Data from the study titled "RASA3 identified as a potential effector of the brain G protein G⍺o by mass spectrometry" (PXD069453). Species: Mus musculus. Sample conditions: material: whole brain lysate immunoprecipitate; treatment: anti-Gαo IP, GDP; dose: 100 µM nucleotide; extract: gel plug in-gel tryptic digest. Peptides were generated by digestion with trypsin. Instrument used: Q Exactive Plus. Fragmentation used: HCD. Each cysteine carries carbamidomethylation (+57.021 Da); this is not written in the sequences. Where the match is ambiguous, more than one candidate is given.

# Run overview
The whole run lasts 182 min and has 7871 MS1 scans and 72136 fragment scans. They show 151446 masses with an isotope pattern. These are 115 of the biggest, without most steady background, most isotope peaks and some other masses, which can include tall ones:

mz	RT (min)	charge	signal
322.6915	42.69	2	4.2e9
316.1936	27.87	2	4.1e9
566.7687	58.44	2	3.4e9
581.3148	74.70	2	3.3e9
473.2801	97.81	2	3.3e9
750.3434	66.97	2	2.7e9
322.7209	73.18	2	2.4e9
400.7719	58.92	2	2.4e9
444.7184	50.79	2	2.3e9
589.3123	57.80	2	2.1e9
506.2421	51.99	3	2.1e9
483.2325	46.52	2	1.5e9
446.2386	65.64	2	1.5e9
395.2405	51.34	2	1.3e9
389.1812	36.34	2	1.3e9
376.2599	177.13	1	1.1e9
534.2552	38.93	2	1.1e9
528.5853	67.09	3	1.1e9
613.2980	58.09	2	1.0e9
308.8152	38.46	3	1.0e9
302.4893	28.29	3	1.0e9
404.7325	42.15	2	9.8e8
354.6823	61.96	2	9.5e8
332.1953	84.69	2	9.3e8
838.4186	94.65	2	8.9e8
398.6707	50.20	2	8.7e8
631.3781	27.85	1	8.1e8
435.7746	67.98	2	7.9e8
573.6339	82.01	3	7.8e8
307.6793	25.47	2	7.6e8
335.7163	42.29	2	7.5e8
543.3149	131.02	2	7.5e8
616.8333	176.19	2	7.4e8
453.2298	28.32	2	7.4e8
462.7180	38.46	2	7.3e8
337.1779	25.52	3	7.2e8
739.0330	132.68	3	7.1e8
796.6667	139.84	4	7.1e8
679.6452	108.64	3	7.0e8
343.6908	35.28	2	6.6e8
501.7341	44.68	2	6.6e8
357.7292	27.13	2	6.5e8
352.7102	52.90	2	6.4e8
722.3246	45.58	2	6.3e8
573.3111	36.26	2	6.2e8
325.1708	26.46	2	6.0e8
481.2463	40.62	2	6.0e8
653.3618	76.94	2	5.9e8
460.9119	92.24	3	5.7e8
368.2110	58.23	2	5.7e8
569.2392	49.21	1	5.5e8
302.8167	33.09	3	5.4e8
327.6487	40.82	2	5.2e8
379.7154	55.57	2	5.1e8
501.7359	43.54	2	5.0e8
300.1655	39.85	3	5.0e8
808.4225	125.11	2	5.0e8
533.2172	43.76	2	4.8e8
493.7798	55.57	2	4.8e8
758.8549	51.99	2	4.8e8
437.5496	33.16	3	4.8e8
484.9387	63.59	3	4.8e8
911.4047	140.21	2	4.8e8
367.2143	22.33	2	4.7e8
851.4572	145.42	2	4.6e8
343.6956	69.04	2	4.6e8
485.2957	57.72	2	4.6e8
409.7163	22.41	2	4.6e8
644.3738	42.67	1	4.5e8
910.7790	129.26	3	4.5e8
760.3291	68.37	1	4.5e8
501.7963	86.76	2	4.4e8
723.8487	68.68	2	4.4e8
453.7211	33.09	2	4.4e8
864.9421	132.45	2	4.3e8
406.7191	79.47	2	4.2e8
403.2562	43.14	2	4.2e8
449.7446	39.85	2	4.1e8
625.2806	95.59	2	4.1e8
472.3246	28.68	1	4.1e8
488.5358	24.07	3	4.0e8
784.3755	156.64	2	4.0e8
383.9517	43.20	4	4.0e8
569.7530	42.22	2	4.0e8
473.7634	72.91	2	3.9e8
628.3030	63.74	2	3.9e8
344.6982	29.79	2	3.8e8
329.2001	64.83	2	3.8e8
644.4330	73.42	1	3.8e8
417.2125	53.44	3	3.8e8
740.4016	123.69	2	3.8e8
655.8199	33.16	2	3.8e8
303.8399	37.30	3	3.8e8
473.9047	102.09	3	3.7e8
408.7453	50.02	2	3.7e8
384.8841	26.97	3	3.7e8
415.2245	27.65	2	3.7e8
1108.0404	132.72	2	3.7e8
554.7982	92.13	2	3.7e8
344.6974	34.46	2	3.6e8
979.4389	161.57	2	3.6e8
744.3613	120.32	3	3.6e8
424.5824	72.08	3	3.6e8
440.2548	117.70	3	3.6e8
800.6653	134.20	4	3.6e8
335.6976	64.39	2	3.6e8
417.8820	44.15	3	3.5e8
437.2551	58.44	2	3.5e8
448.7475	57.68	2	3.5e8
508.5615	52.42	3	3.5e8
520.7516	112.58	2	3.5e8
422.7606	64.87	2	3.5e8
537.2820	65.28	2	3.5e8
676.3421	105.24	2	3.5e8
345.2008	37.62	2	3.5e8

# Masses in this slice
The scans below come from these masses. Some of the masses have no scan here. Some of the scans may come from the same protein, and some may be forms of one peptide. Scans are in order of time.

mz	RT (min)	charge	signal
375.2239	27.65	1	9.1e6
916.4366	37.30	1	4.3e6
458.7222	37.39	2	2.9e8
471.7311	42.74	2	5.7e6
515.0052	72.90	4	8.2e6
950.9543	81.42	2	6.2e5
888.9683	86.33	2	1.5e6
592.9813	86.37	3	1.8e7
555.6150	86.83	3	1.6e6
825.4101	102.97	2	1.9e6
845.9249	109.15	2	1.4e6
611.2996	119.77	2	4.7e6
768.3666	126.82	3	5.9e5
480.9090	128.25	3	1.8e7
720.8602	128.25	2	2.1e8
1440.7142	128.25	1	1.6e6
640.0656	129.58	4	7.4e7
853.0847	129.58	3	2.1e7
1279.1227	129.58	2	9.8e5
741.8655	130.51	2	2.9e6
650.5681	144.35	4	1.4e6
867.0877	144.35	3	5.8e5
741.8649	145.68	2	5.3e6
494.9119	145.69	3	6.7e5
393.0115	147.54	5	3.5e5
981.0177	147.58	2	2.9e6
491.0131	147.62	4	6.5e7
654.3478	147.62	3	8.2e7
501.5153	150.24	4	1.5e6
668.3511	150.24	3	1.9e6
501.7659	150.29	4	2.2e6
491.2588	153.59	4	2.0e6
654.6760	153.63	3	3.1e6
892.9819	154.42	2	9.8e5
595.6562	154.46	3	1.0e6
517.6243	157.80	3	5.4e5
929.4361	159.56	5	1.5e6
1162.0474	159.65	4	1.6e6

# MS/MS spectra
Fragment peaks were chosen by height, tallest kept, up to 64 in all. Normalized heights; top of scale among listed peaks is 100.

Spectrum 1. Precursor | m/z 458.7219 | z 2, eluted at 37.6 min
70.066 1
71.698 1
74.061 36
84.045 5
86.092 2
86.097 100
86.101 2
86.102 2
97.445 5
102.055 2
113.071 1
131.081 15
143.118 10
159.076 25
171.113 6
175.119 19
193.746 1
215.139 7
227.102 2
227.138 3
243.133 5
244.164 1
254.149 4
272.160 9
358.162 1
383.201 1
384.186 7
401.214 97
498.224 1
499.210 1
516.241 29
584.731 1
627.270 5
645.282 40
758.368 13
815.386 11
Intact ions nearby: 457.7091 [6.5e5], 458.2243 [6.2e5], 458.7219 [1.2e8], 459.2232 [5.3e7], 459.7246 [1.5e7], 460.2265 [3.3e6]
Ion assignments: 175.119 [y1] | 401.214 [y3] | 516.241 [y4] | 645.282 [y5] | 758.368 [y6] | 815.386 [y7] | 159.076 [b2] | 272.160 [b3] | 383.201 [y3-H2O] | 384.186 [y3-NH3] | 499.210 [y4-NH3] | 627.270 [y5-H2O] | 254.149 [b3-H2O] | 498.224 [b5-H2O] | 74.061 [a1] | 131.081 [a2] | 244.164 [a3] | 143.118 [int. GL-CO] | 171.113 [int. GL] | 215.139 [int. LE-CO] | 227.102 [int. PE] | 243.133 [int. LE] | 358.162 [int. LED] | 70.066 [imm. P] | 84.045 [imm. E-H2O] | 86.097 [imm. L/I] | 102.055 [imm. E]
Assignment: TGLEDPER (99%)

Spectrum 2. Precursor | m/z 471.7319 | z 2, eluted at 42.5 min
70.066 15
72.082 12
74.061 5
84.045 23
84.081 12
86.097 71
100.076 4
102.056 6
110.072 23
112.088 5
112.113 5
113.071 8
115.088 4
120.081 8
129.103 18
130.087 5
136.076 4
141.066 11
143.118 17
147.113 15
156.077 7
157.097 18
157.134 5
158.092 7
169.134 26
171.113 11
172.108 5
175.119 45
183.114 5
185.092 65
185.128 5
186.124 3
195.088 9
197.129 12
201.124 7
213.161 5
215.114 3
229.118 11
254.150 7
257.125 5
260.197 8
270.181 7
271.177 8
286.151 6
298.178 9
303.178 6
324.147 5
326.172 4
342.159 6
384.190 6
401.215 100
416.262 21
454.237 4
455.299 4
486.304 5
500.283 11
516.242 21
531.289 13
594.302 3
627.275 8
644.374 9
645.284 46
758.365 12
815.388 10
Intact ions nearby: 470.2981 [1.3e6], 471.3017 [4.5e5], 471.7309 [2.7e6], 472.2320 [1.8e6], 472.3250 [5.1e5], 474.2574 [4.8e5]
Compared with scan 1, the neutral mass is about 26.02 Da heavier. Shared peaks include scan 1's y1, y3, y4, y5, y6 and y7. Shifted by that mass: scan 1's b2 to 185.092, b3 to 298.178.
Ion assignments: 175.119 [y1] | 401.215 [y3] | 516.242 [y4] | 645.284 [y5] | 758.365 [y6] | 815.388 [y7] | 185.092 [b2] | 298.178 [b3] | 158.092 [y1-NH3] | 286.151 [y2-H2O] | 384.190 [y3-NH3] | 627.275 [y5-H2O] | 100.076 [a1] | 157.097 [a2] | 270.181 [a3] | 143.118 [int. GL-CO] | 171.113 [int. GL] | 70.066 [imm. P] | 74.061 [imm. T] | 84.045 [imm. E-H2O] | 86.097 [imm. L/I] | 102.056 [imm. E] | 112.088 [imm. R-NH3]
Assignment: [Delta:H(2)C(2)]-TGLEDPER (85%)

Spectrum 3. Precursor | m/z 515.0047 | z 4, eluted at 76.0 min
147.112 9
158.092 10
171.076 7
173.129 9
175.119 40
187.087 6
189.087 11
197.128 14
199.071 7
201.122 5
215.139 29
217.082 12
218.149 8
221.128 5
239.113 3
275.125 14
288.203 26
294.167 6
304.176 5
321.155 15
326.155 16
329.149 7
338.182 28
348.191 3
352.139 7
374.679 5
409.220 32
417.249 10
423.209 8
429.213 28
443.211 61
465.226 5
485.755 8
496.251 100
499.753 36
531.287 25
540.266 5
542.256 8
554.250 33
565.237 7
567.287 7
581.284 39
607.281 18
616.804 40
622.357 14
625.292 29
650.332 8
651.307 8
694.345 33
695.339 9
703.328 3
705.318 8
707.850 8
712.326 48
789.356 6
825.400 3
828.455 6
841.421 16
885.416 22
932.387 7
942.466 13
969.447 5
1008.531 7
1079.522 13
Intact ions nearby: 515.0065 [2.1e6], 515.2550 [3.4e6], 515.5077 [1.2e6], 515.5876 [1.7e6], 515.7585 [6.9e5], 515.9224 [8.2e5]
Ion assignments: 175.119 [y1] | 338.182 [y2] | 409.220 [y3] | 496.251 [y4] | 625.292 [y5] | 712.326 [y6] | 294.167 [b2] | 423.209 [b3] | 554.250 [b4] | 651.307 [b5] | 326.155 [b5^2] | 374.679 [b6^2] | 885.416 [b7] | 443.211 [b7^2] | 499.753 [b8^2] | 581.284 [b9^2] | 616.804 [b10^2] | 158.092 [y1-NH3] | 321.155 [y2-NH3] | 607.281 [y5-H2O] | 695.339 [y12-NH3^2] | 707.850 [b12-H2O^2] | 173.129 [int. IS-CO] | 189.087 [int. SE-CO] | 199.071 [int. SE-H2O] | 201.122 [int. IS] | 217.082 [int. SE] | 348.191 [int. IYA]
Assignment: RHEMPPHIYAISESAYR (99%)

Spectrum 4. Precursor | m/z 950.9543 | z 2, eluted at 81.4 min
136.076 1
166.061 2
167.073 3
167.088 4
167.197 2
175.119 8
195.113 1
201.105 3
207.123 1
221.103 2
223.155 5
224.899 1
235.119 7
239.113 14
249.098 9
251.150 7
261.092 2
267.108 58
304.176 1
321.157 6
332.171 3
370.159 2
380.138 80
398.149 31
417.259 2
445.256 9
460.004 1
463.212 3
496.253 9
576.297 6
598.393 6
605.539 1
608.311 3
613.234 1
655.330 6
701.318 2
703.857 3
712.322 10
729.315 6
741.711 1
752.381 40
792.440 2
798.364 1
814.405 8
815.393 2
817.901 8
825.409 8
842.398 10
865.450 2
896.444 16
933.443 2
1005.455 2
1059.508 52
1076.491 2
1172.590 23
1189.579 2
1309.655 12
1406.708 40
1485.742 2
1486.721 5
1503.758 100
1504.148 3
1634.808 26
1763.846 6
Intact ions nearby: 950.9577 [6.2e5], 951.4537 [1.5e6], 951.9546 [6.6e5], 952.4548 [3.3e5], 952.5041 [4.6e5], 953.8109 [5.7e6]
Compared with scan 3, the neutral mass is about 156.10 Da lighter. Recurring here: scan 3's y1, y4 and y6. Shifted by that mass: scan 3's b3 to 267.108 (b2 here), b4 to 398.149 (b3 here), b7 to 729.315 (b6 here).
Ion assignments: 175.119 [y1] | 496.253 [y4] | 712.322 [y6] | 825.409 [y7] | 896.444 [y8] | 1059.508 [y9] | 1172.590 [y10] | 1309.655 [y11] | 655.330 [y11^2] | 1406.708 [y12] | 703.857 [y12^2] | 1503.758 [y13] | 752.381 [y13^2] | 1634.808 [y14] | 817.901 [y14^2] | 1763.846 [y15] | 267.108 [b2] | 398.149 [b3] | 729.315 [b6] | 842.398 [b7] | 1005.455 [b8] | 1076.491 [b9] | 1189.579 [b10] | 321.157 [y2-NH3] | 1485.742 [y13-H2O] | 1486.721 [y13-NH3] | 249.098 [b2-H2O] | 380.138 [b3-H2O] | 239.113 [a2] | 370.159 [a3] | 701.318 [a6] | 814.405 [a7] | 195.113 [int. PP] | 207.123 [int. PH-CO] | 223.155 [int. HI-CO] | 235.119 [int. PH] | 251.150 [int. HI] | 261.092 [int. EM] | 332.171 [int. PPH] | 445.256 [int. PPHI] | 463.212 [int. MPPH] | 136.076 [imm. Y]
Assignment: HEMPPHIYAISESAYR (99%)

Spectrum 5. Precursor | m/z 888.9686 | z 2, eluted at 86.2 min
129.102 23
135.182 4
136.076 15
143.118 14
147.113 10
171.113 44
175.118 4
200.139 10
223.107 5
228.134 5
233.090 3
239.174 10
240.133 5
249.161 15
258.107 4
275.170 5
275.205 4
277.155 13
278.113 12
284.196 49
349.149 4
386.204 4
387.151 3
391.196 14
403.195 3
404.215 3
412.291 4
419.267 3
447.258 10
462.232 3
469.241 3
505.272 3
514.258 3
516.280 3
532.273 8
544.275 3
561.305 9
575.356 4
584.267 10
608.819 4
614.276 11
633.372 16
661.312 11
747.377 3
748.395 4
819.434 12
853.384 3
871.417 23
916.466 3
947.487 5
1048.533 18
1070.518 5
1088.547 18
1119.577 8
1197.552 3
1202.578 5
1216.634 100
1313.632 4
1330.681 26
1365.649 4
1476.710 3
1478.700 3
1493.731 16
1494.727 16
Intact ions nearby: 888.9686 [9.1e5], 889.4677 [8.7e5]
Ion assignments: 147.113 [y1] | 275.205 [y2] | 633.372 [y5] | 748.395 [y6] | 819.434 [y7] | 947.487 [y8] | 1048.533 [y9] | 1119.577 [y10] | 1216.634 [y11] | 608.819 [y11^2] | 1330.681 [y12] | 1493.731 [y13] | 747.377 [y13^2] | 171.113 [b2] | 284.196 [b3] | 447.258 [b4] | 561.305 [b5] | 129.102 [y1-H2O] | 1476.710 [y13-NH3] | 544.275 [b5-NH3] | 1313.632 [b12-NH3] | 143.118 [a2] | 419.267 [a4] | 200.139 [int. AK] | 249.161 [int. IY-CO] | 277.155 [int. IY] | 278.113 [int. YN] | 391.196 [int. IYN] | 469.241 [int. PATQA] | 584.267 [int. PATQAD] | 136.076 [imm. Y] | 1494.727 [y13 13C]
Assignment: AVIYNPATQADWTAKK (99%)

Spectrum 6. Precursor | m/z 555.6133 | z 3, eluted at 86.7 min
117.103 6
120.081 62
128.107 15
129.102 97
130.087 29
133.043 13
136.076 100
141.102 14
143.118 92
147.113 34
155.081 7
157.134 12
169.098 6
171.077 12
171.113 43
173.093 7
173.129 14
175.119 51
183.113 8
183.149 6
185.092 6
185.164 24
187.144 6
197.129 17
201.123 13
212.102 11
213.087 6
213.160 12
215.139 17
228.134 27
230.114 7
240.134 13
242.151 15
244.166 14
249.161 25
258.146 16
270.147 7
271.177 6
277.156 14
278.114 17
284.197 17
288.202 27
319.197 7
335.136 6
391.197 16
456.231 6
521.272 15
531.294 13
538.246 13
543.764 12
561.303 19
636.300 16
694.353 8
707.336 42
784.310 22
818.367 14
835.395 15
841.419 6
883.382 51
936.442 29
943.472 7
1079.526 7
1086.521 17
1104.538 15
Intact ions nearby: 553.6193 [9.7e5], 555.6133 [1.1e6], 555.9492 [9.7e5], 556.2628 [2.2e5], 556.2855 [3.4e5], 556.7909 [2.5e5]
Relative to scan 5, this peptide measures about 112.10 Da lighter. The peaks in common include scan 5's b2, b3, b5 and y1. Moved by the same mass: that scan's y5 to 521.272 (y4 here), y6 to 636.300 (y5 here), y7 to 707.336 (y6 here), y8 to 835.395 (y7 here), y9 to 936.442 (y8 here).
Ion assignments: 147.113 [y1] | 319.197 [y3] | 521.272 [y4] | 636.300 [y5] | 707.336 [y6] | 835.395 [y7] | 936.442 [y8] | 1104.538 [y10] | 171.113 [b2] | 284.197 [b3] | 561.303 [b5] | 129.102 [y1-H2O] | 130.087 [y1-NH3] | 201.123 [y2-NH3] | 818.367 [y7-NH3] | 1086.521 [y10-H2O] | 543.764 [y10-H2O^2] | 143.118 [a2] | 141.102 [int. PA-CO] | 155.081 [int. AT-H2O] | 169.098 [int. PA] | 173.093 [int. AT] | 185.164 [int. VI-CO] | 212.102 [int. NP] | 213.160 [int. VI] | 230.114 [int. TQ] | 249.161 [int. IY-CO] | 270.147 [int. PAT] | 277.156 [int. IY] | 278.114 [int. YN] | 391.197 [int. IYN] | 136.076 [imm. Y]
Assignment: AVIYNPATQADW[Oxidation]TAK (90%)

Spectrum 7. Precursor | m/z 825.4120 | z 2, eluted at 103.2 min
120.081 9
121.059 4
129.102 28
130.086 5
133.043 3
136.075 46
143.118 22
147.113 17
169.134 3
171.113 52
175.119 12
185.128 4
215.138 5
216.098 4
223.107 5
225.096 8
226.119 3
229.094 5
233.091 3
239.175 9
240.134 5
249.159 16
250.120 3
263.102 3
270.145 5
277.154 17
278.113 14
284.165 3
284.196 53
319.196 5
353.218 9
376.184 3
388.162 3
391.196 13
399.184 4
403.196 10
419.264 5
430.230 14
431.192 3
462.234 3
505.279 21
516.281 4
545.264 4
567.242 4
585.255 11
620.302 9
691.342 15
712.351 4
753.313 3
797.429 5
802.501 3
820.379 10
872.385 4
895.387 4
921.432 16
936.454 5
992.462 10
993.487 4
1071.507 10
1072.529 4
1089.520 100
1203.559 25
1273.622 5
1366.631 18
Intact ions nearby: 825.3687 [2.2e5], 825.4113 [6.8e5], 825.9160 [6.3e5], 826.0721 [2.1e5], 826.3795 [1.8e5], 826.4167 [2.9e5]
Compared with scan 6, this peptide measures about 15.01 Da lighter. Recurring here: that scan's b2, b3, y1 and y3. Shifted by that mass: that scan's y7 to 820.379, y8 to 921.432, y10 to 1089.520.
Ion assignments: 147.113 [y1] | 319.196 [y3] | 505.279 [y4] | 620.302 [y5] | 691.342 [y6] | 820.379 [y7] | 921.432 [y8] | 992.462 [y9] | 1089.520 [y10] | 545.264 [y10^2] | 1203.559 [y11] | 1366.631 [y12] | 171.113 [b2] | 284.196 [b3] | 129.102 [y1-H2O] | 130.086 [y1-NH3] | 1071.507 [y10-H2O] | 143.118 [a2] | 249.159 [int. IY-CO] | 250.120 [int. YN-CO] | 270.145 [int. PAT] | 277.154 [int. IY] | 278.113 [int. YN] | 391.196 [int. IYN] | 399.184 [int. PATQ[Deamidated]] | 585.255 [int. PATQ[Deamidated]AD] | 136.075 [imm. Y]
Assignment: AVIYNPATQ[Deamidated]ADWTAK (99%)

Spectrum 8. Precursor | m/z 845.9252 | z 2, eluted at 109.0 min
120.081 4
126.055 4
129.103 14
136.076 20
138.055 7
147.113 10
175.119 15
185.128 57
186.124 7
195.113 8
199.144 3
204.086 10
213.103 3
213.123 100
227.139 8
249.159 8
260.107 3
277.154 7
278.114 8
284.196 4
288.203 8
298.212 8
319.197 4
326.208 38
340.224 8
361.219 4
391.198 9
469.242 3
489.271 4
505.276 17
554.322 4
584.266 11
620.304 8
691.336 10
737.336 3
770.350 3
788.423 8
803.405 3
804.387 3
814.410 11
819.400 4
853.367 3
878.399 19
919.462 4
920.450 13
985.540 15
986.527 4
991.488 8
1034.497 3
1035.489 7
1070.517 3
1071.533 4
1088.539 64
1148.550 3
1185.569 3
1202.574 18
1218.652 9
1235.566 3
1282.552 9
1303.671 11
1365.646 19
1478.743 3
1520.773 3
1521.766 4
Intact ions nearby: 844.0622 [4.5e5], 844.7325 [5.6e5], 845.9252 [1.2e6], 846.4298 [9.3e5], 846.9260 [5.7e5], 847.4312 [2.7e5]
Against scan 7, the neutral mass is about 41.03 Da heavier. Shared peaks include that scan's y1, y3, y4, y5 and y6.
Ion assignments: 147.113 [y1] | 319.197 [y3] | 505.276 [y4] | 620.304 [y5] | 691.336 [y6] | 819.400 [y7] | 920.450 [y8] | 991.488 [y9] | 1088.539 [y10] | 1202.574 [y11] | 1365.646 [y12] | 1478.743 [y13] | 213.123 [b2] | 326.208 [b3] | 489.271 [b4] | 129.103 [y1-H2O] | 1070.517 [y10-H2O] | 195.113 [b2-H2O] | 185.128 [a2] | 298.212 [a3] | 249.159 [int. IY-CO] | 277.154 [int. IY] | 278.114 [int. YN] | 391.198 [int. IYN] | 469.242 [int. PATQA] | 584.266 [int. PATQAD] | 136.076 [imm. Y]
Assignment: [Acetyl]-AVIYNPATQADWTAK (85%)

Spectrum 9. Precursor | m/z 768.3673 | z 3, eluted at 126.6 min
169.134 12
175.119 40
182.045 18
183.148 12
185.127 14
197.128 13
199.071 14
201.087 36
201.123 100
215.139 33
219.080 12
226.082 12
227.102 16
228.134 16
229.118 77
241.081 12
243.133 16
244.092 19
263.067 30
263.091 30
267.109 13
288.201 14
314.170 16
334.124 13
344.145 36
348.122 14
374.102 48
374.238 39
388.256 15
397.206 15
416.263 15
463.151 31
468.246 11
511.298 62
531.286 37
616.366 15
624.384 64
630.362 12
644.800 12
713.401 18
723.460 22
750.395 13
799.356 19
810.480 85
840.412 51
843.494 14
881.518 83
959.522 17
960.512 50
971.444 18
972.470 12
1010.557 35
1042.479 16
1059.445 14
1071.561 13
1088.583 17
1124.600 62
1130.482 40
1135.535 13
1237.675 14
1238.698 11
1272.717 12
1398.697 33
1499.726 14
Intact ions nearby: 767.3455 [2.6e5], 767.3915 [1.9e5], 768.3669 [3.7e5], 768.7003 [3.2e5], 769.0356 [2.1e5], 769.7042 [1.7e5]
Ion assignments: 374.238 [y3] | 511.298 [y4] | 624.384 [y5] | 723.460 [y6] | 810.480 [y7] | 881.518 [y8] | 1010.557 [y9] | 1398.697 [y12] | 1499.726 [y13] | 229.118 [b2] | 344.145 [b3] | 201.123 [a2] | 314.170 [int. AEL] | 348.122 [int. M[Oxidation]AE] | 463.151 [int. EDM[Oxidation]A]
Assignment: VEDM[Oxidation]AELTCLN[Deamidated]EASVLHNLK (30%) / VEDM[Oxidation]AELTCLNEASVLHNLK picked at isotope +1 (10%)

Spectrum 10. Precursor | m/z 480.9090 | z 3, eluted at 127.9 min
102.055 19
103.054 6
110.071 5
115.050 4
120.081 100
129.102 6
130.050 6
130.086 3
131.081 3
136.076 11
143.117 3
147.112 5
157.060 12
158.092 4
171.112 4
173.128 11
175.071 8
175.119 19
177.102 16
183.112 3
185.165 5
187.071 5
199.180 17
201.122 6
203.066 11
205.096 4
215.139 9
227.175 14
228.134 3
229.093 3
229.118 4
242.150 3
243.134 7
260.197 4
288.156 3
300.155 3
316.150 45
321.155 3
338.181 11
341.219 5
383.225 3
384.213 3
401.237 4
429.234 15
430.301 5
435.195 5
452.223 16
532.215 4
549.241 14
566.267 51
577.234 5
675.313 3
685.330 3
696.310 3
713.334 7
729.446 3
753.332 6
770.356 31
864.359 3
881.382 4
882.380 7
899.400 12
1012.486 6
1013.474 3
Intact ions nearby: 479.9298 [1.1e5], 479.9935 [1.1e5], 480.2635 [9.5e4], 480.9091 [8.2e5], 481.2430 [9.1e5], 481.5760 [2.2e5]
Ion assignments: 175.119 [y1] | 338.181 [y2] | 452.223 [y3] | 566.267 [y4] | 713.334 [y5] | 770.356 [y6] | 899.400 [y7] | 1012.486 [y8] | 203.066 [b2] | 316.150 [b3] | 429.234 [b4] | 158.092 [y1-NH3] | 321.155 [y2-NH3] | 435.195 [y3-NH3] | 549.241 [y4-NH3] | 696.310 [y5-NH3] | 753.332 [y6-NH3] | 881.382 [y7-H2O] | 882.380 [y7-NH3] | 175.071 [a2] | 288.156 [a3] | 401.237 [a4] | 177.102 [int. GF-CO] | 187.071 [int. EG] | 199.180 [int. LL-CO] | 201.122 [int. DL-CO] | 205.096 [int. GF] | 215.139 [int. LE-CO] | 227.175 [int. LL] | 229.093 [int. NN] | 229.118 [int. DL] | 243.134 [int. LE] | 300.155 [int. LEG] | 102.055 [imm. E] | 120.081 [imm. F] | 136.076 [imm. Y]
Assignment: SDLLLEGFNNYR (99%)

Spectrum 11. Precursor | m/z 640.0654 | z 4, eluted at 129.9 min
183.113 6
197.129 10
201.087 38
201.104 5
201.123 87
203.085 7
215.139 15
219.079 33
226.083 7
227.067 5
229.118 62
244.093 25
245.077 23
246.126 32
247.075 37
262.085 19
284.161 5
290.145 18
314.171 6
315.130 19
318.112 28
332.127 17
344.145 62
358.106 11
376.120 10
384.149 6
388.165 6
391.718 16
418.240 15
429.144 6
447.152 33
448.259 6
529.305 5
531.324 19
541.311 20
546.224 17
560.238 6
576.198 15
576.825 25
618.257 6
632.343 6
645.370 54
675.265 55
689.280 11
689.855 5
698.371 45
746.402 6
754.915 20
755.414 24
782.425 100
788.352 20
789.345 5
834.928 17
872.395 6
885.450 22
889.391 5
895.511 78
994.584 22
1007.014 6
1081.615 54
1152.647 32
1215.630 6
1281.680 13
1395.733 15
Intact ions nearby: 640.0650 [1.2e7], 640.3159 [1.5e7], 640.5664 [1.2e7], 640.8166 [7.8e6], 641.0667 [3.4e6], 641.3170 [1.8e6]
Ion assignments: 290.145 [y2] | 418.240 [y3] | 531.324 [y4] | 645.370 [y5] | 782.425 [y6] | 391.718 [y6^2] | 895.511 [y7] | 448.259 [y7^2] | 994.584 [y8] | 1081.615 [y9] | 541.311 [y9^2] | 1152.647 [y10] | 576.825 [y10^2] | 1281.680 [y11] | 1395.733 [y12] | 698.371 [y12^2] | 754.915 [y13^2] | 834.928 [y14^2] | 885.450 [y15^2] | 229.118 [b2] | 344.145 [b3] | 546.224 [b5] | 675.265 [b6] | 788.352 [b7] | 889.391 [b8] | 632.343 [y11-H2O^2] | 689.855 [y12-NH3^2] | 746.402 [y13-NH3^2] | 201.123 [a2] | 197.129 [int. LT-H2O] | 201.087 [int. AE] | 203.085 [int. MA] | 215.139 [int. LT] | 219.079 [int. DM-CO] | 226.083 [int. NE-H2O] | 227.067 [int. ED-H2O] | 244.093 [int. NE] | 245.077 [int. ED] | 247.075 [int. DM] | 262.085 [int. TC] | 314.171 [int. AEL] | 315.130 [int. NEA] | 318.112 [int. DMA] | 332.127 [int. MAE] | 358.106 [int. EDM-H2O] | 376.120 [int. EDM] | 388.165 [int. CLN] | 447.152 [int. EDMA] | 755.414 [y13^2 13C]
Assignment: VEDMAELTCLNEASVLHNLKDR (99%)

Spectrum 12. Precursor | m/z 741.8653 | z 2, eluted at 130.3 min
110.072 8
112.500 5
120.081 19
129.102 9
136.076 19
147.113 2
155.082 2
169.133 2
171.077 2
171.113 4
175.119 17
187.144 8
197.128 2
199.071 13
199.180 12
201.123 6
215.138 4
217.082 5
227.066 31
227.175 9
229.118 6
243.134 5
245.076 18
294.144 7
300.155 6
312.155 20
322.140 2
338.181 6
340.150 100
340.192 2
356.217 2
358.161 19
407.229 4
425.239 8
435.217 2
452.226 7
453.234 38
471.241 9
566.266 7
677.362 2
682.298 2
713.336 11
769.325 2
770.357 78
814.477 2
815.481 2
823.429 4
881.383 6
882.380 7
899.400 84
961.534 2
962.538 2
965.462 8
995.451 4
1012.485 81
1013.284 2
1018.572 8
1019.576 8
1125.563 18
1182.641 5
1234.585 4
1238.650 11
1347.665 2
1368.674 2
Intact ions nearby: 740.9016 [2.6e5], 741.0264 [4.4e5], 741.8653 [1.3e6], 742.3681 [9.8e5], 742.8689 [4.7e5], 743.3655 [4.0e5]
Against scan 10, the neutral mass is about 42.01 Da heavier. The peaks in common include that scan's y1, y2, y3, y4, y5, y6, y7 and y8. Moved by the same mass: that scan's b2 to 245.076, b3 to 358.161, b4 to 471.241.
Ion assignments: 175.119 [y1] | 338.181 [y2] | 452.226 [y3] | 566.266 [y4] | 713.336 [y5] | 770.357 [y6] | 899.400 [y7] | 1012.485 [y8] | 1125.563 [y9] | 1238.650 [y10] | 245.076 [b2] | 358.161 [b3] | 471.241 [b4] | 881.383 [y7-H2O] | 882.380 [y7-NH3] | 995.451 [y8-NH3] | 227.066 [b2-H2O] | 340.150 [b3-H2O] | 453.234 [b4-H2O] | 217.082 [a2] | 199.180 [int. LL-CO] | 201.123 [int. DL-CO] | 215.138 [int. LE-CO] | 227.175 [int. LL] | 229.118 [int. DL] | 243.134 [int. LE] | 300.155 [int. LEG] | 356.217 [int. LLE] | 120.081 [imm. F] | 136.076 [imm. Y]
Assignment: [Acetyl]-SDLLLEGFNNYR (65%)

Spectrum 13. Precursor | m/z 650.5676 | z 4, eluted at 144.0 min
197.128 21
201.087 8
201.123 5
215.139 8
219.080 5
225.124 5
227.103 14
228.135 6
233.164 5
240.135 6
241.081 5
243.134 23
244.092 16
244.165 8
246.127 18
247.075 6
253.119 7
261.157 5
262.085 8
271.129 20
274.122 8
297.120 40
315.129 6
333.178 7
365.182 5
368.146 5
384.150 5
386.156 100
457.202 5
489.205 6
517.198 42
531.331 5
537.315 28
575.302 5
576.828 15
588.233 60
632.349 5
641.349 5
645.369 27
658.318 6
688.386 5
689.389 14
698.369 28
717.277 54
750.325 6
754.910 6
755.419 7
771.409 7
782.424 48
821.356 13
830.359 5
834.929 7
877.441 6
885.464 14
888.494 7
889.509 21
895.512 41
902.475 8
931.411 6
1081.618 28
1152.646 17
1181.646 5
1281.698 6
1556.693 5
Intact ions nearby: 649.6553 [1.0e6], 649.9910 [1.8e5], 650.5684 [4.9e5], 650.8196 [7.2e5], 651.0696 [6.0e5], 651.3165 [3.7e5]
Relative to scan 11, this peptide measures about 42.01 Da heavier. The peaks in common include scan 11's y9, y10, y10^2, y11, y12^2, y13^2, y14^2 and y15^2. Shifted by that mass: scan 11's b2 to 271.129, b3 to 386.156, b5 to 588.233, b6 to 717.277, b7 to 830.359.
Ion assignments: 531.331 [y4] | 645.369 [y5] | 782.424 [y6] | 895.512 [y7] | 1081.618 [y9] | 1152.646 [y10] | 576.828 [y10^2] | 1281.698 [y11] | 641.349 [y11^2] | 698.369 [y12^2] | 754.910 [y13^2] | 834.929 [y14^2] | 885.464 [y15^2] | 271.129 [b2] | 386.156 [b3] | 517.198 [b4] | 588.233 [b5] | 717.277 [b6] | 830.359 [b7] | 931.411 [b8] | 632.349 [y11-H2O^2] | 253.119 [b2-H2O] | 368.146 [b3-H2O] | 243.134 [a2] | 489.205 [a4] | 197.128 [int. LT-H2O] | 201.087 [int. AE] | 215.139 [int. LT] | 219.080 [int. DM-CO] | 228.135 [int. LN] | 244.092 [int. NE] | 246.127 [int. CL-CO] | 247.075 [int. DM] | 262.085 [int. TC] | 274.122 [int. CL] | 297.120 [int. NEA-H2O] | 315.129 [int. NEA]
Assignment: [Acetyl]-VEDMAELTCLNEASVLHNLKDR (90%)

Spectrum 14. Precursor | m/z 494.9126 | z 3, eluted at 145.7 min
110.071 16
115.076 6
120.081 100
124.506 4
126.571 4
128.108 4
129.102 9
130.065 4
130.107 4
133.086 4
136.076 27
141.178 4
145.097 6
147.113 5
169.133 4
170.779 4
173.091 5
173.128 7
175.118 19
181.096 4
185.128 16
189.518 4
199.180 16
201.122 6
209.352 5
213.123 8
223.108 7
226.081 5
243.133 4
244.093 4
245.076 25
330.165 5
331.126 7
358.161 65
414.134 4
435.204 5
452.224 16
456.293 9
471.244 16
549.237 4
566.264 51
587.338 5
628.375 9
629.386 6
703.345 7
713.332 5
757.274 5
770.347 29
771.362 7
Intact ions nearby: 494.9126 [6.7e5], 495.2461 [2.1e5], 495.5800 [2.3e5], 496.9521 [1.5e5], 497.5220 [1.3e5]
Against scan 10, the neutral mass is about 42.01 Da heavier. Shared peaks include that scan's y1, y3, y4, y5 and y6. Moved by the same mass: that scan's b2 to 245.076, b3 to 358.161, b4 to 471.244.
Ion assignments: 175.118 [y1] | 452.224 [y3] | 566.264 [y4] | 713.332 [y5] | 770.347 [y6] | 245.076 [b2] | 358.161 [b3] | 471.244 [b4] | 435.204 [y3-NH3] | 549.237 [y4-NH3] | 330.165 [a3] | 243.133 [int. LE] | 120.081 [imm. F] | 136.076 [imm. Y]
Assignment: [Acetyl]-SDLLLEGFNNYR (90%)

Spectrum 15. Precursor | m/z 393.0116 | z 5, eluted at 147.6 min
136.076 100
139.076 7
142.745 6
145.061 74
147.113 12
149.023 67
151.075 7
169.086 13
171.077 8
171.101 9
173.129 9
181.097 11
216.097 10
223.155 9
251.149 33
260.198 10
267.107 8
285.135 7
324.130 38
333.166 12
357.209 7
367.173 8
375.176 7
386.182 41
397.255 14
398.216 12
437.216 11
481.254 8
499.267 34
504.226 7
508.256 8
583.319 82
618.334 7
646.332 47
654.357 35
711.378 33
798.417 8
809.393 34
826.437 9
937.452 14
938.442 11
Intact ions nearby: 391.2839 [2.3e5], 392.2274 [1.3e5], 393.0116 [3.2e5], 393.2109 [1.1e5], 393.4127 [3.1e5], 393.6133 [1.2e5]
Ion assignments: 147.113 [y1] | 260.198 [y2] | 397.255 [y3] | 583.319 [y5] | 654.357 [y6] | 711.378 [y7] | 798.417 [y8] | 386.182 [b3] | 499.267 [b4] | 646.332 [b5] | 809.393 [b6] | 937.452 [b7] | 481.254 [b4-H2O] | 145.061 [int. SG] | 216.097 [int. SGA] | 223.155 [int. HI-CO] | 251.149 [int. HI] | 267.107 [int. EH] | 285.135 [int. FH] | 324.130 [int. GEH] | 398.216 [int. FHI] | 437.216 [int. GEHL] | 136.076 [imm. Y]
Assignment: TFHIFYQLLSGAGEHLK (99%)

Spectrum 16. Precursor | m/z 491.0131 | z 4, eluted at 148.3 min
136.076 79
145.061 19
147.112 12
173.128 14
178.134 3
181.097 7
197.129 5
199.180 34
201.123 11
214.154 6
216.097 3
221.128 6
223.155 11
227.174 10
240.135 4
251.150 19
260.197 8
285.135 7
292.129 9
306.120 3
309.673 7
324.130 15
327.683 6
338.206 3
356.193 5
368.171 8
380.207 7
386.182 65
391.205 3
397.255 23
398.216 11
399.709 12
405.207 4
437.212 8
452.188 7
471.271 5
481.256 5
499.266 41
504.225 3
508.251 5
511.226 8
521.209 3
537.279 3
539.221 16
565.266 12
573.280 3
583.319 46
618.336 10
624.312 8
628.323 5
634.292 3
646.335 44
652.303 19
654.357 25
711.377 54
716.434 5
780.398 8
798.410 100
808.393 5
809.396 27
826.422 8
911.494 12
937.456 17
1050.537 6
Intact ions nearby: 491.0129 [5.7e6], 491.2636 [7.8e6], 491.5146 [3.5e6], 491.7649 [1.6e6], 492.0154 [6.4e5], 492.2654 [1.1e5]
Same neutral mass as scan 15, in a different charge state. Shared peaks include scan 15's b7, y1, y2, y3, y5, y6, y7 and y8.
Ion assignments: 147.112 [y1] | 260.197 [y2] | 397.255 [y3] | 583.319 [y5] | 654.357 [y6] | 327.683 [y6^2] | 711.377 [y7] | 356.193 [y7^2] | 798.410 [y8] | 399.709 [y8^2] | 911.494 [y9] | 386.182 [b3] | 499.266 [b4] | 646.335 [b5] | 809.396 [b6] | 405.207 [b6^2] | 937.456 [b7] | 1050.537 [b8] | 780.398 [y8-H2O] | 368.171 [b3-H2O] | 481.256 [b4-H2O] | 628.323 [b5-H2O] | 221.128 [a2] | 471.271 [a4] | 618.336 [a5] | 145.061 [int. SG] | 173.128 [int. LS-CO] | 199.180 [int. LL-CO] | 201.123 [int. LS] | 216.097 [int. SGA] | 223.155 [int. HI-CO] | 227.174 [int. LL] | 251.150 [int. HI] | 285.135 [int. FH] | 292.129 [int. YQ] | 306.120 [int. GEH-H2O] | 324.130 [int. GEH] | 398.216 [int. FHI] | 437.212 [int. GEHL] | 136.076 [imm. Y]
Assignment: TFHIFYQLLSGAGEHLK (99%)

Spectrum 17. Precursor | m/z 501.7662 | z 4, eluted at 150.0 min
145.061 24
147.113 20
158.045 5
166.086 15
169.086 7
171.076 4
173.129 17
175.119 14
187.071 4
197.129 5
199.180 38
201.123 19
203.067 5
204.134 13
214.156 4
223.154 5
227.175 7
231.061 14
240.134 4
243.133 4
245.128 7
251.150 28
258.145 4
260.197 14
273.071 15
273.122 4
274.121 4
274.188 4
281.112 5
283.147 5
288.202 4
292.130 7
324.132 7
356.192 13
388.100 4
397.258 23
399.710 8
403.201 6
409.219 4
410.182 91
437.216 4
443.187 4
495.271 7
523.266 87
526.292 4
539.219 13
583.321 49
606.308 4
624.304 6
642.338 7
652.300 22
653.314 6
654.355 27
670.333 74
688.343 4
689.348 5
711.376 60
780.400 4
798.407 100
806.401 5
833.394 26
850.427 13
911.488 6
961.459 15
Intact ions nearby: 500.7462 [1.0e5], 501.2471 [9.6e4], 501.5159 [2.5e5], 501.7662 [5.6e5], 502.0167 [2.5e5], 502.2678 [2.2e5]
Against scan 16, the neutral mass is about 43.01 Da heavier. Recurring here: scan 16's y3, y5, y6, y7, y7^2, y8, y8^2 and y9. Moved by the same mass: that scan's b5 to 689.348.
Ion assignments: 147.113 [y1] | 260.197 [y2] | 397.258 [y3] | 526.292 [y4] | 583.321 [y5] | 654.355 [y6] | 711.376 [y7] | 356.192 [y7^2] | 798.407 [y8] | 399.710 [y8^2] | 911.488 [y9] | 145.061 [b1] | 292.130 [b2] | 689.348 [b5] | 780.400 [y8-H2O] | 274.121 [b2-H2O] | 240.134 [int. LSG-H2O] | 258.145 [int. LSG] | 324.132 [int. GEH] | 437.216 [int. GEHL]
Assignment: [Carbamyl]-TFHIFYQLLSGAGEHLK (85%)

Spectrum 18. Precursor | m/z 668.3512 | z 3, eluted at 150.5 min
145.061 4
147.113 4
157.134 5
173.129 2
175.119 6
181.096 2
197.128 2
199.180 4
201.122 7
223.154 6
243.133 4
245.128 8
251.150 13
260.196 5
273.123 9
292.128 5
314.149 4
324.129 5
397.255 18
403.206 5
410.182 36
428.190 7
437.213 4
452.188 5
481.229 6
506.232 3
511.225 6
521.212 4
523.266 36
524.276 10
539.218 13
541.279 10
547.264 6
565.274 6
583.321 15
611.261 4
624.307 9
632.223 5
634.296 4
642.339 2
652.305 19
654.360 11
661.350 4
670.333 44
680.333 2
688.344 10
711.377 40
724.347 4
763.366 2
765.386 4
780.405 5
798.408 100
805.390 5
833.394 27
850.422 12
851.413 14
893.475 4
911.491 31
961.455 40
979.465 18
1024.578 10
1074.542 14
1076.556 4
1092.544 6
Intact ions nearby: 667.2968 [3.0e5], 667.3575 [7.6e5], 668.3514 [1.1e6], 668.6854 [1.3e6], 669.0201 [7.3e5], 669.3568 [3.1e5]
Compared with scan 16, this peptide measures about 42.01 Da heavier. The peaks in common include scan 16's y1, y2, y3, y5, y6, y7, y8 and y9. Shifted by that mass: scan 16's b3 to 428.190, b4 to 541.279, b5 to 688.344, b6 to 851.413, b7 to 979.465.
Ion assignments: 147.113 [y1] | 260.196 [y2] | 397.255 [y3] | 583.321 [y5] | 654.360 [y6] | 711.377 [y7] | 798.408 [y8] | 911.491 [y9] | 1024.578 [y10] | 428.190 [b3] | 541.279 [b4] | 688.344 [b5] | 851.413 [b6] | 979.465 [b7] | 1092.544 [b8] | 780.405 [y8-H2O] | 893.475 [y9-H2O] | 273.123 [b2-H2O] | 410.182 [b3-H2O] | 523.266 [b4-H2O] | 670.333 [b5-H2O] | 833.394 [b6-H2O] | 961.455 [b7-H2O] | 481.229 [b7-H2O^2] | 1074.542 [b8-H2O] | 145.061 [int. SG] | 173.129 [int. LS-CO] | 201.122 [int. LS] | 223.154 [int. HI-CO] | 251.150 [int. HI] | 292.128 [int. YQ] | 324.129 [int. GEH] | 437.213 [int. GEHL]
Assignment: [Acetyl]-TFHIFYQLLSGAGEHLK (85%)

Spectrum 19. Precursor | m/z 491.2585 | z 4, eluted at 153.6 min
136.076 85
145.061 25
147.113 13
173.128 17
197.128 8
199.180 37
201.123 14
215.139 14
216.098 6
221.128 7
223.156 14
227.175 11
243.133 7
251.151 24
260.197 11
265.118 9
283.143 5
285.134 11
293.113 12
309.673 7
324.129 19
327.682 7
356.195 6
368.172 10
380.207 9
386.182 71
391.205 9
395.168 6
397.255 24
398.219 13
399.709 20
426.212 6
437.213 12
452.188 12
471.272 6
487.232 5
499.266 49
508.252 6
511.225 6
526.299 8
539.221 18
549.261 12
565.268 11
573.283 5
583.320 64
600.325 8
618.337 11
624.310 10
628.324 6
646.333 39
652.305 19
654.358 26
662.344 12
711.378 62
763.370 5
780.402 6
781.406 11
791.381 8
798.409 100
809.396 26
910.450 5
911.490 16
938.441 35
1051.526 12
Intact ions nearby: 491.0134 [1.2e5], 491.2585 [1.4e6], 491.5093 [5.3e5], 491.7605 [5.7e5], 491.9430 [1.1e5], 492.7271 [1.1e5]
Against scan 16, the neutral mass is about 0.98 Da heavier. Recurring here: that scan's y5, y6, y6^2, y7, y7^2, y8, y8^2 and y9. Moved by the same mass: scan 16's b7 to 938.441, b8 to 1051.526.
Ion assignments: 147.113 [y1] | 260.197 [y2] | 397.255 [y3] | 526.299 [y4] | 583.320 [y5] | 654.358 [y6] | 327.682 [y6^2] | 711.378 [y7] | 356.195 [y7^2] | 798.409 [y8] | 399.709 [y8^2] | 911.490 [y9] | 386.182 [b3] | 499.266 [b4] | 646.333 [b5] | 809.396 [b6] | 938.441 [b7] | 1051.526 [b8] | 780.402 [y8-H2O] | 368.172 [b3-H2O] | 628.324 [b5-H2O] | 791.381 [b6-H2O] | 221.128 [a2] | 471.272 [a4] | 618.337 [a5] | 781.406 [a6] | 910.450 [a7] | 145.061 [int. SG] | 173.128 [int. LS-CO] | 199.180 [int. LL-CO] | 201.123 [int. LS] | 215.139 [int. Q[Deamidated]L-CO] | 216.098 [int. SGA] | 223.156 [int. HI-CO] | 227.175 [int. LL] | 243.133 [int. Q[Deamidated]L] | 251.151 [int. HI] | 265.118 [int. YQ[Deamidated]-CO] | 285.134 [int. FH] | 293.113 [int. YQ[Deamidated]] | 324.129 [int. GEH] | 395.168 [int. AGEH] | 398.219 [int. FHI] | 437.213 [int. GEHL] | 136.076 [imm. Y]
Assignment: TFHIFYQ[Deamidated]LLSGAGEHLK (99%)

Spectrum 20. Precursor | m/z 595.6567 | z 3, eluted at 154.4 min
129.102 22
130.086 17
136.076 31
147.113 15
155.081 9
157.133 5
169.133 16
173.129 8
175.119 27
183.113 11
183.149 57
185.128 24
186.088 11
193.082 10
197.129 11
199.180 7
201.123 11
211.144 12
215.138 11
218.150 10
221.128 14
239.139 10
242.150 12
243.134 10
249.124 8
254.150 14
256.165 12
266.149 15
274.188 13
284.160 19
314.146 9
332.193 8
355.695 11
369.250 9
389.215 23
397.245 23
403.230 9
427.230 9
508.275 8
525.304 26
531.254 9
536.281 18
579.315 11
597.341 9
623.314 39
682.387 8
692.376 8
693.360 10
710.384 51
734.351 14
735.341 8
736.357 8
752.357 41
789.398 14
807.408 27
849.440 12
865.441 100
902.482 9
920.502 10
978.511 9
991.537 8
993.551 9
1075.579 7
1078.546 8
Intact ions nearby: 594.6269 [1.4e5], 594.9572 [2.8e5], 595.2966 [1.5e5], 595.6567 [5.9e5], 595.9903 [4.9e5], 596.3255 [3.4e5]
Ion assignments: 147.113 [y1] | 218.150 [y2] | 332.193 [y3] | 389.215 [y4] | 536.281 [y5] | 623.314 [y6] | 752.357 [y7] | 865.441 [y8] | 1075.579 [y10] | 284.160 [b2] | 397.245 [b3] | 525.304 [b4] | 710.384 [b6] | 129.102 [y1-H2O] | 130.086 [y1-NH3] | 201.123 [y2-NH3] | 734.351 [y7-H2O] | 266.149 [b2-H2O] | 508.275 [b4-NH3] | 579.315 [b5-NH3] | 692.376 [b6-H2O] | 693.360 [b6-NH3] | 256.165 [a2] | 369.250 [a3] | 682.387 [a6] | 183.149 [int. PI-CO] | 186.088 [int. AN] | 211.144 [int. PI] | 215.138 [int. LE-CO] | 242.150 [int. LQ] | 243.134 [int. LE] | 314.146 [int. QAN] | 427.230 [int. LQAN]
Assignment: [Acetyl]-QLLQANPILESFGNAK (85%)

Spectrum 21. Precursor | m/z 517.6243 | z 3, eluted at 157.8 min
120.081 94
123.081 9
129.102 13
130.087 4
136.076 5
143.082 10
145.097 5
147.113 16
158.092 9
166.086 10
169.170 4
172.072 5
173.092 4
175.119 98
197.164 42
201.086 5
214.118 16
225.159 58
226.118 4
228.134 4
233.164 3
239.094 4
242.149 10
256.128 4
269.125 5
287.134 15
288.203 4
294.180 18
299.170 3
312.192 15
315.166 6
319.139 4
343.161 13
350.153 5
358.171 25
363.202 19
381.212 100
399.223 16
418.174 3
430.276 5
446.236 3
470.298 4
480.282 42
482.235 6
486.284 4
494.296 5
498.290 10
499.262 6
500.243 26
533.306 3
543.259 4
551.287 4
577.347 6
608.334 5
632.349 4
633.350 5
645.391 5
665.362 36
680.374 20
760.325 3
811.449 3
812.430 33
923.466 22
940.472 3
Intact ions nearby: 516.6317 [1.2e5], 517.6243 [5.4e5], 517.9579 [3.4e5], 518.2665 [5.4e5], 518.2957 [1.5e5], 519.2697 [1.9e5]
Ion assignments: 147.113 [y1] | 294.180 [y2] | 381.212 [y3] | 494.296 [y4] | 608.334 [y5] | 665.362 [y6] | 812.430 [y7] | 225.159 [b2] | 312.192 [b3] | 399.223 [b4] | 498.290 [b5] | 129.102 [y1-H2O] | 130.087 [y1-NH3] | 363.202 [y3-H2O] | 923.466 [y8-NH3] | 480.282 [b5-H2O] | 197.164 [a2] | 470.298 [a5] | 172.072 [int. GN] | 228.134 [int. NI] | 242.149 [int. LQ] | 315.166 [int. NIS] | 319.139 [int. FGN] | 446.236 [int. LQFG] | 120.081 [imm. F]
Assignment: [Delta:H(2)C(2)]-VVSSVLQFGNISFK (90%)

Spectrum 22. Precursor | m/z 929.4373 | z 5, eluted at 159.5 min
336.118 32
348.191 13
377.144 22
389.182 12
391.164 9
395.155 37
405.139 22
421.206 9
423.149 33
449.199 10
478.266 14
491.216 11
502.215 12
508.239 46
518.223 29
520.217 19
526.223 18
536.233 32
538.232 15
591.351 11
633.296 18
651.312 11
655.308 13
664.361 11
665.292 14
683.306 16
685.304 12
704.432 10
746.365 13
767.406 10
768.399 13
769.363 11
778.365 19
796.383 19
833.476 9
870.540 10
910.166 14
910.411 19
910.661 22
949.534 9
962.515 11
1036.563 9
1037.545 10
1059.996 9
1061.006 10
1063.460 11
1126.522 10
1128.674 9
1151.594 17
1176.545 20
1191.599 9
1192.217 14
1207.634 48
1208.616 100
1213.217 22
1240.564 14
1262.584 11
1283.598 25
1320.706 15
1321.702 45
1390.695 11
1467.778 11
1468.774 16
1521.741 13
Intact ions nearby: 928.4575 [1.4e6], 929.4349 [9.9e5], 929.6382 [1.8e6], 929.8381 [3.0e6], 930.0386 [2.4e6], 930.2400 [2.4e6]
Ion assignments: 478.266 [y4] | 591.351 [y5] | 704.432 [y6] | 833.476 [y7] | 962.515 [y8] | 1390.695 [y12] | 1521.741 [y13] | 1059.996 [y18^2] | 1240.564 [y21^2] | 1213.217 [y31^3] | 348.191 [b3] | 683.306 [b6] | 796.383 [b7] | 665.292 [b6-H2O] | 778.365 [b7-H2O] | 655.308 [a6]
Assignment: FLSN[Deamidated]GYIPIPGQQDKDNFQETMEAM[Oxidation]HIMGFSHEEILSMLK (55%) / FLSN[Deamidated]GYIPIPGQQDKDNFQETMEAMHIM[Oxidation]GFSHEEILSMLK (15%) / FLSN[Deamidated]GYIPIPGQQDKDNFQETM[Oxidation]EAMHIMGFSHEEILSMLK (10%)

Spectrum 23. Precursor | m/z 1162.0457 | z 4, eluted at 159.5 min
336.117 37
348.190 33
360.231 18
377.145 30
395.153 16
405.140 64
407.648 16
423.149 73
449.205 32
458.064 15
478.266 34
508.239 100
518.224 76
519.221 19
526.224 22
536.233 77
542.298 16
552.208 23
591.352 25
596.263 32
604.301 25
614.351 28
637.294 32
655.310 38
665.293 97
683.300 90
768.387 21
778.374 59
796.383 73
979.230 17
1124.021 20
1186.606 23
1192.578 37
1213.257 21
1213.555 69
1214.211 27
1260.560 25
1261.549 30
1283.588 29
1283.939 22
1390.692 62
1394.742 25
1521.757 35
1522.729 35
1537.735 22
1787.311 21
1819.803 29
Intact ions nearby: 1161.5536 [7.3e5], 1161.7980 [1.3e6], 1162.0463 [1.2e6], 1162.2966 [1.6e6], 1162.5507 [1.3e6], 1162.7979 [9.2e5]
Ion assignments: 478.266 [y4] | 591.352 [y5] | 1186.606 [y10] | 1390.692 [y12] | 348.190 [b3] | 683.300 [b6] | 796.383 [b7] | 665.293 [b6-H2O] | 778.374 [b7-H2O] | 768.387 [a7] | 336.117 [int. N[Deamidated]GY] | 377.145 [int. DNF] | 423.149 [int. SN[Deamidated]GY] | 519.221 [int. NFQE] | 526.224 [int. PGQQD]
Assignment: FLSN[Deamidated]GYIPIPGQQDKDNFQETM[Oxidation]EAMHIMGFSHEEILSMLK picked at isotope +2 (60%)

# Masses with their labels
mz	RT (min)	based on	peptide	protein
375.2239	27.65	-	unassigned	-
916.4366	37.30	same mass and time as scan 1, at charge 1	TGLEDPER	Myh10
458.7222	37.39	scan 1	TGLEDPER	Myh10
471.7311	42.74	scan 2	[Delta:H(2)C(2)]-TGLEDPER	Myh10
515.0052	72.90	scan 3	RHEMPPHIYAISESAYR	Myh10
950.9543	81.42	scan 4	HEMPPHIYAISESAYR	Myh10
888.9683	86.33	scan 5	AVIYNPATQADWTAKK	Myh10
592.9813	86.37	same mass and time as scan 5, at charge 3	AVIYNPATQADWTAKK	Myh10
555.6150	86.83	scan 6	AVIYNPATQADW[Oxidation]TAK	Myh10
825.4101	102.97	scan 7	AVIYNPATQ[Deamidated]ADWTAK	Myh10
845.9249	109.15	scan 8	[Acetyl]-AVIYNPATQADWTAK	Myh10
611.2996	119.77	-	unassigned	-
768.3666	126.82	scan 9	VEDM[Oxidation]AELTCLN[Deamidated]EASVLHNLK (only a guess)	Myh10 (or a close relative), if the peptide is right
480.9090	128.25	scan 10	SDLLLEGFNNYR	Myh10
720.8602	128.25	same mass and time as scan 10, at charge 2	SDLLLEGFNNYR	Myh10
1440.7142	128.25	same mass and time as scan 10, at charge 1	SDLLLEGFNNYR	Myh10
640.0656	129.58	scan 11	VEDMAELTCLNEASVLHNLKDR	Myh10
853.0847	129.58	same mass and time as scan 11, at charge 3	VEDMAELTCLNEASVLHNLKDR	Myh10
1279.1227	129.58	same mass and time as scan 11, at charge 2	VEDMAELTCLNEASVLHNLKDR	Myh10
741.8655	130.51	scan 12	[Acetyl]-SDLLLEGFNNYR (uncertain)	Myh10, if the peptide is right
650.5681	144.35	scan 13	[Acetyl]-VEDMAELTCLNEASVLHNLKDR	Myh10
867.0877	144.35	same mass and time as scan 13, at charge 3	[Acetyl]-VEDMAELTCLNEASVLHNLKDR	Myh10
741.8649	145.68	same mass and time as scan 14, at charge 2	[Acetyl]-SDLLLEGFNNYR	Myh10
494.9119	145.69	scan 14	[Acetyl]-SDLLLEGFNNYR	Myh10
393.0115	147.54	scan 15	TFHIFYQLLSGAGEHLK	Myh10
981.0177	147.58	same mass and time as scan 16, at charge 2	TFHIFYQLLSGAGEHLK	Myh10
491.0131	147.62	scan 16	TFHIFYQLLSGAGEHLK	Myh10
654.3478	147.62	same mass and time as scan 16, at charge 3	TFHIFYQLLSGAGEHLK	Myh10
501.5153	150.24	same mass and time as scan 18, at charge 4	[Acetyl]-TFHIFYQLLSGAGEHLK	Myh10
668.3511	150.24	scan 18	[Acetyl]-TFHIFYQLLSGAGEHLK	Myh10
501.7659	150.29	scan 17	[Carbamyl]-TFHIFYQLLSGAGEHLK	Myh10
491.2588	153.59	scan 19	TFHIFYQ[Deamidated]LLSGAGEHLK	Myh10
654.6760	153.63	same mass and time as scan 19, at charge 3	TFHIFYQ[Deamidated]LLSGAGEHLK	Myh10
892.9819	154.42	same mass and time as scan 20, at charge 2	[Acetyl]-QLLQANPILESFGNAK	Myh10
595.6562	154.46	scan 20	[Acetyl]-QLLQANPILESFGNAK	Myh10
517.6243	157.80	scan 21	[Delta:H(2)C(2)]-VVSSVLQFGNISFK	Myh10
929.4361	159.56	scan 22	FLSN[Deamidated]GYIPIPGQQDKDNFQETMEAM[Oxidation]HIMGFSHEEILSMLK (site uncertain)	Myh10
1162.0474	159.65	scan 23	FLSN[Deamidated]GYIPIPGQQDKDNFQETM[Oxidation]EAMHIMGFSHEEILSMLK picked at isotope +2 (uncertain)	Myh10, if the peptide is right

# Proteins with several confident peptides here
- Scans 1, 2, 3, 4, 5, 6, 7, 8, 10, 11, 13, 14, 15, 16, 17, 18, 19, 20, 21 and 22: 11 peptides of Myosin-10 (Myh10, Q61879). These scans cover residues 5-12, 19-34, 87-108, 147-163, 217-232 and 280-362 of its 1976 residues. Scans 9, 12 and 23 may belong here too.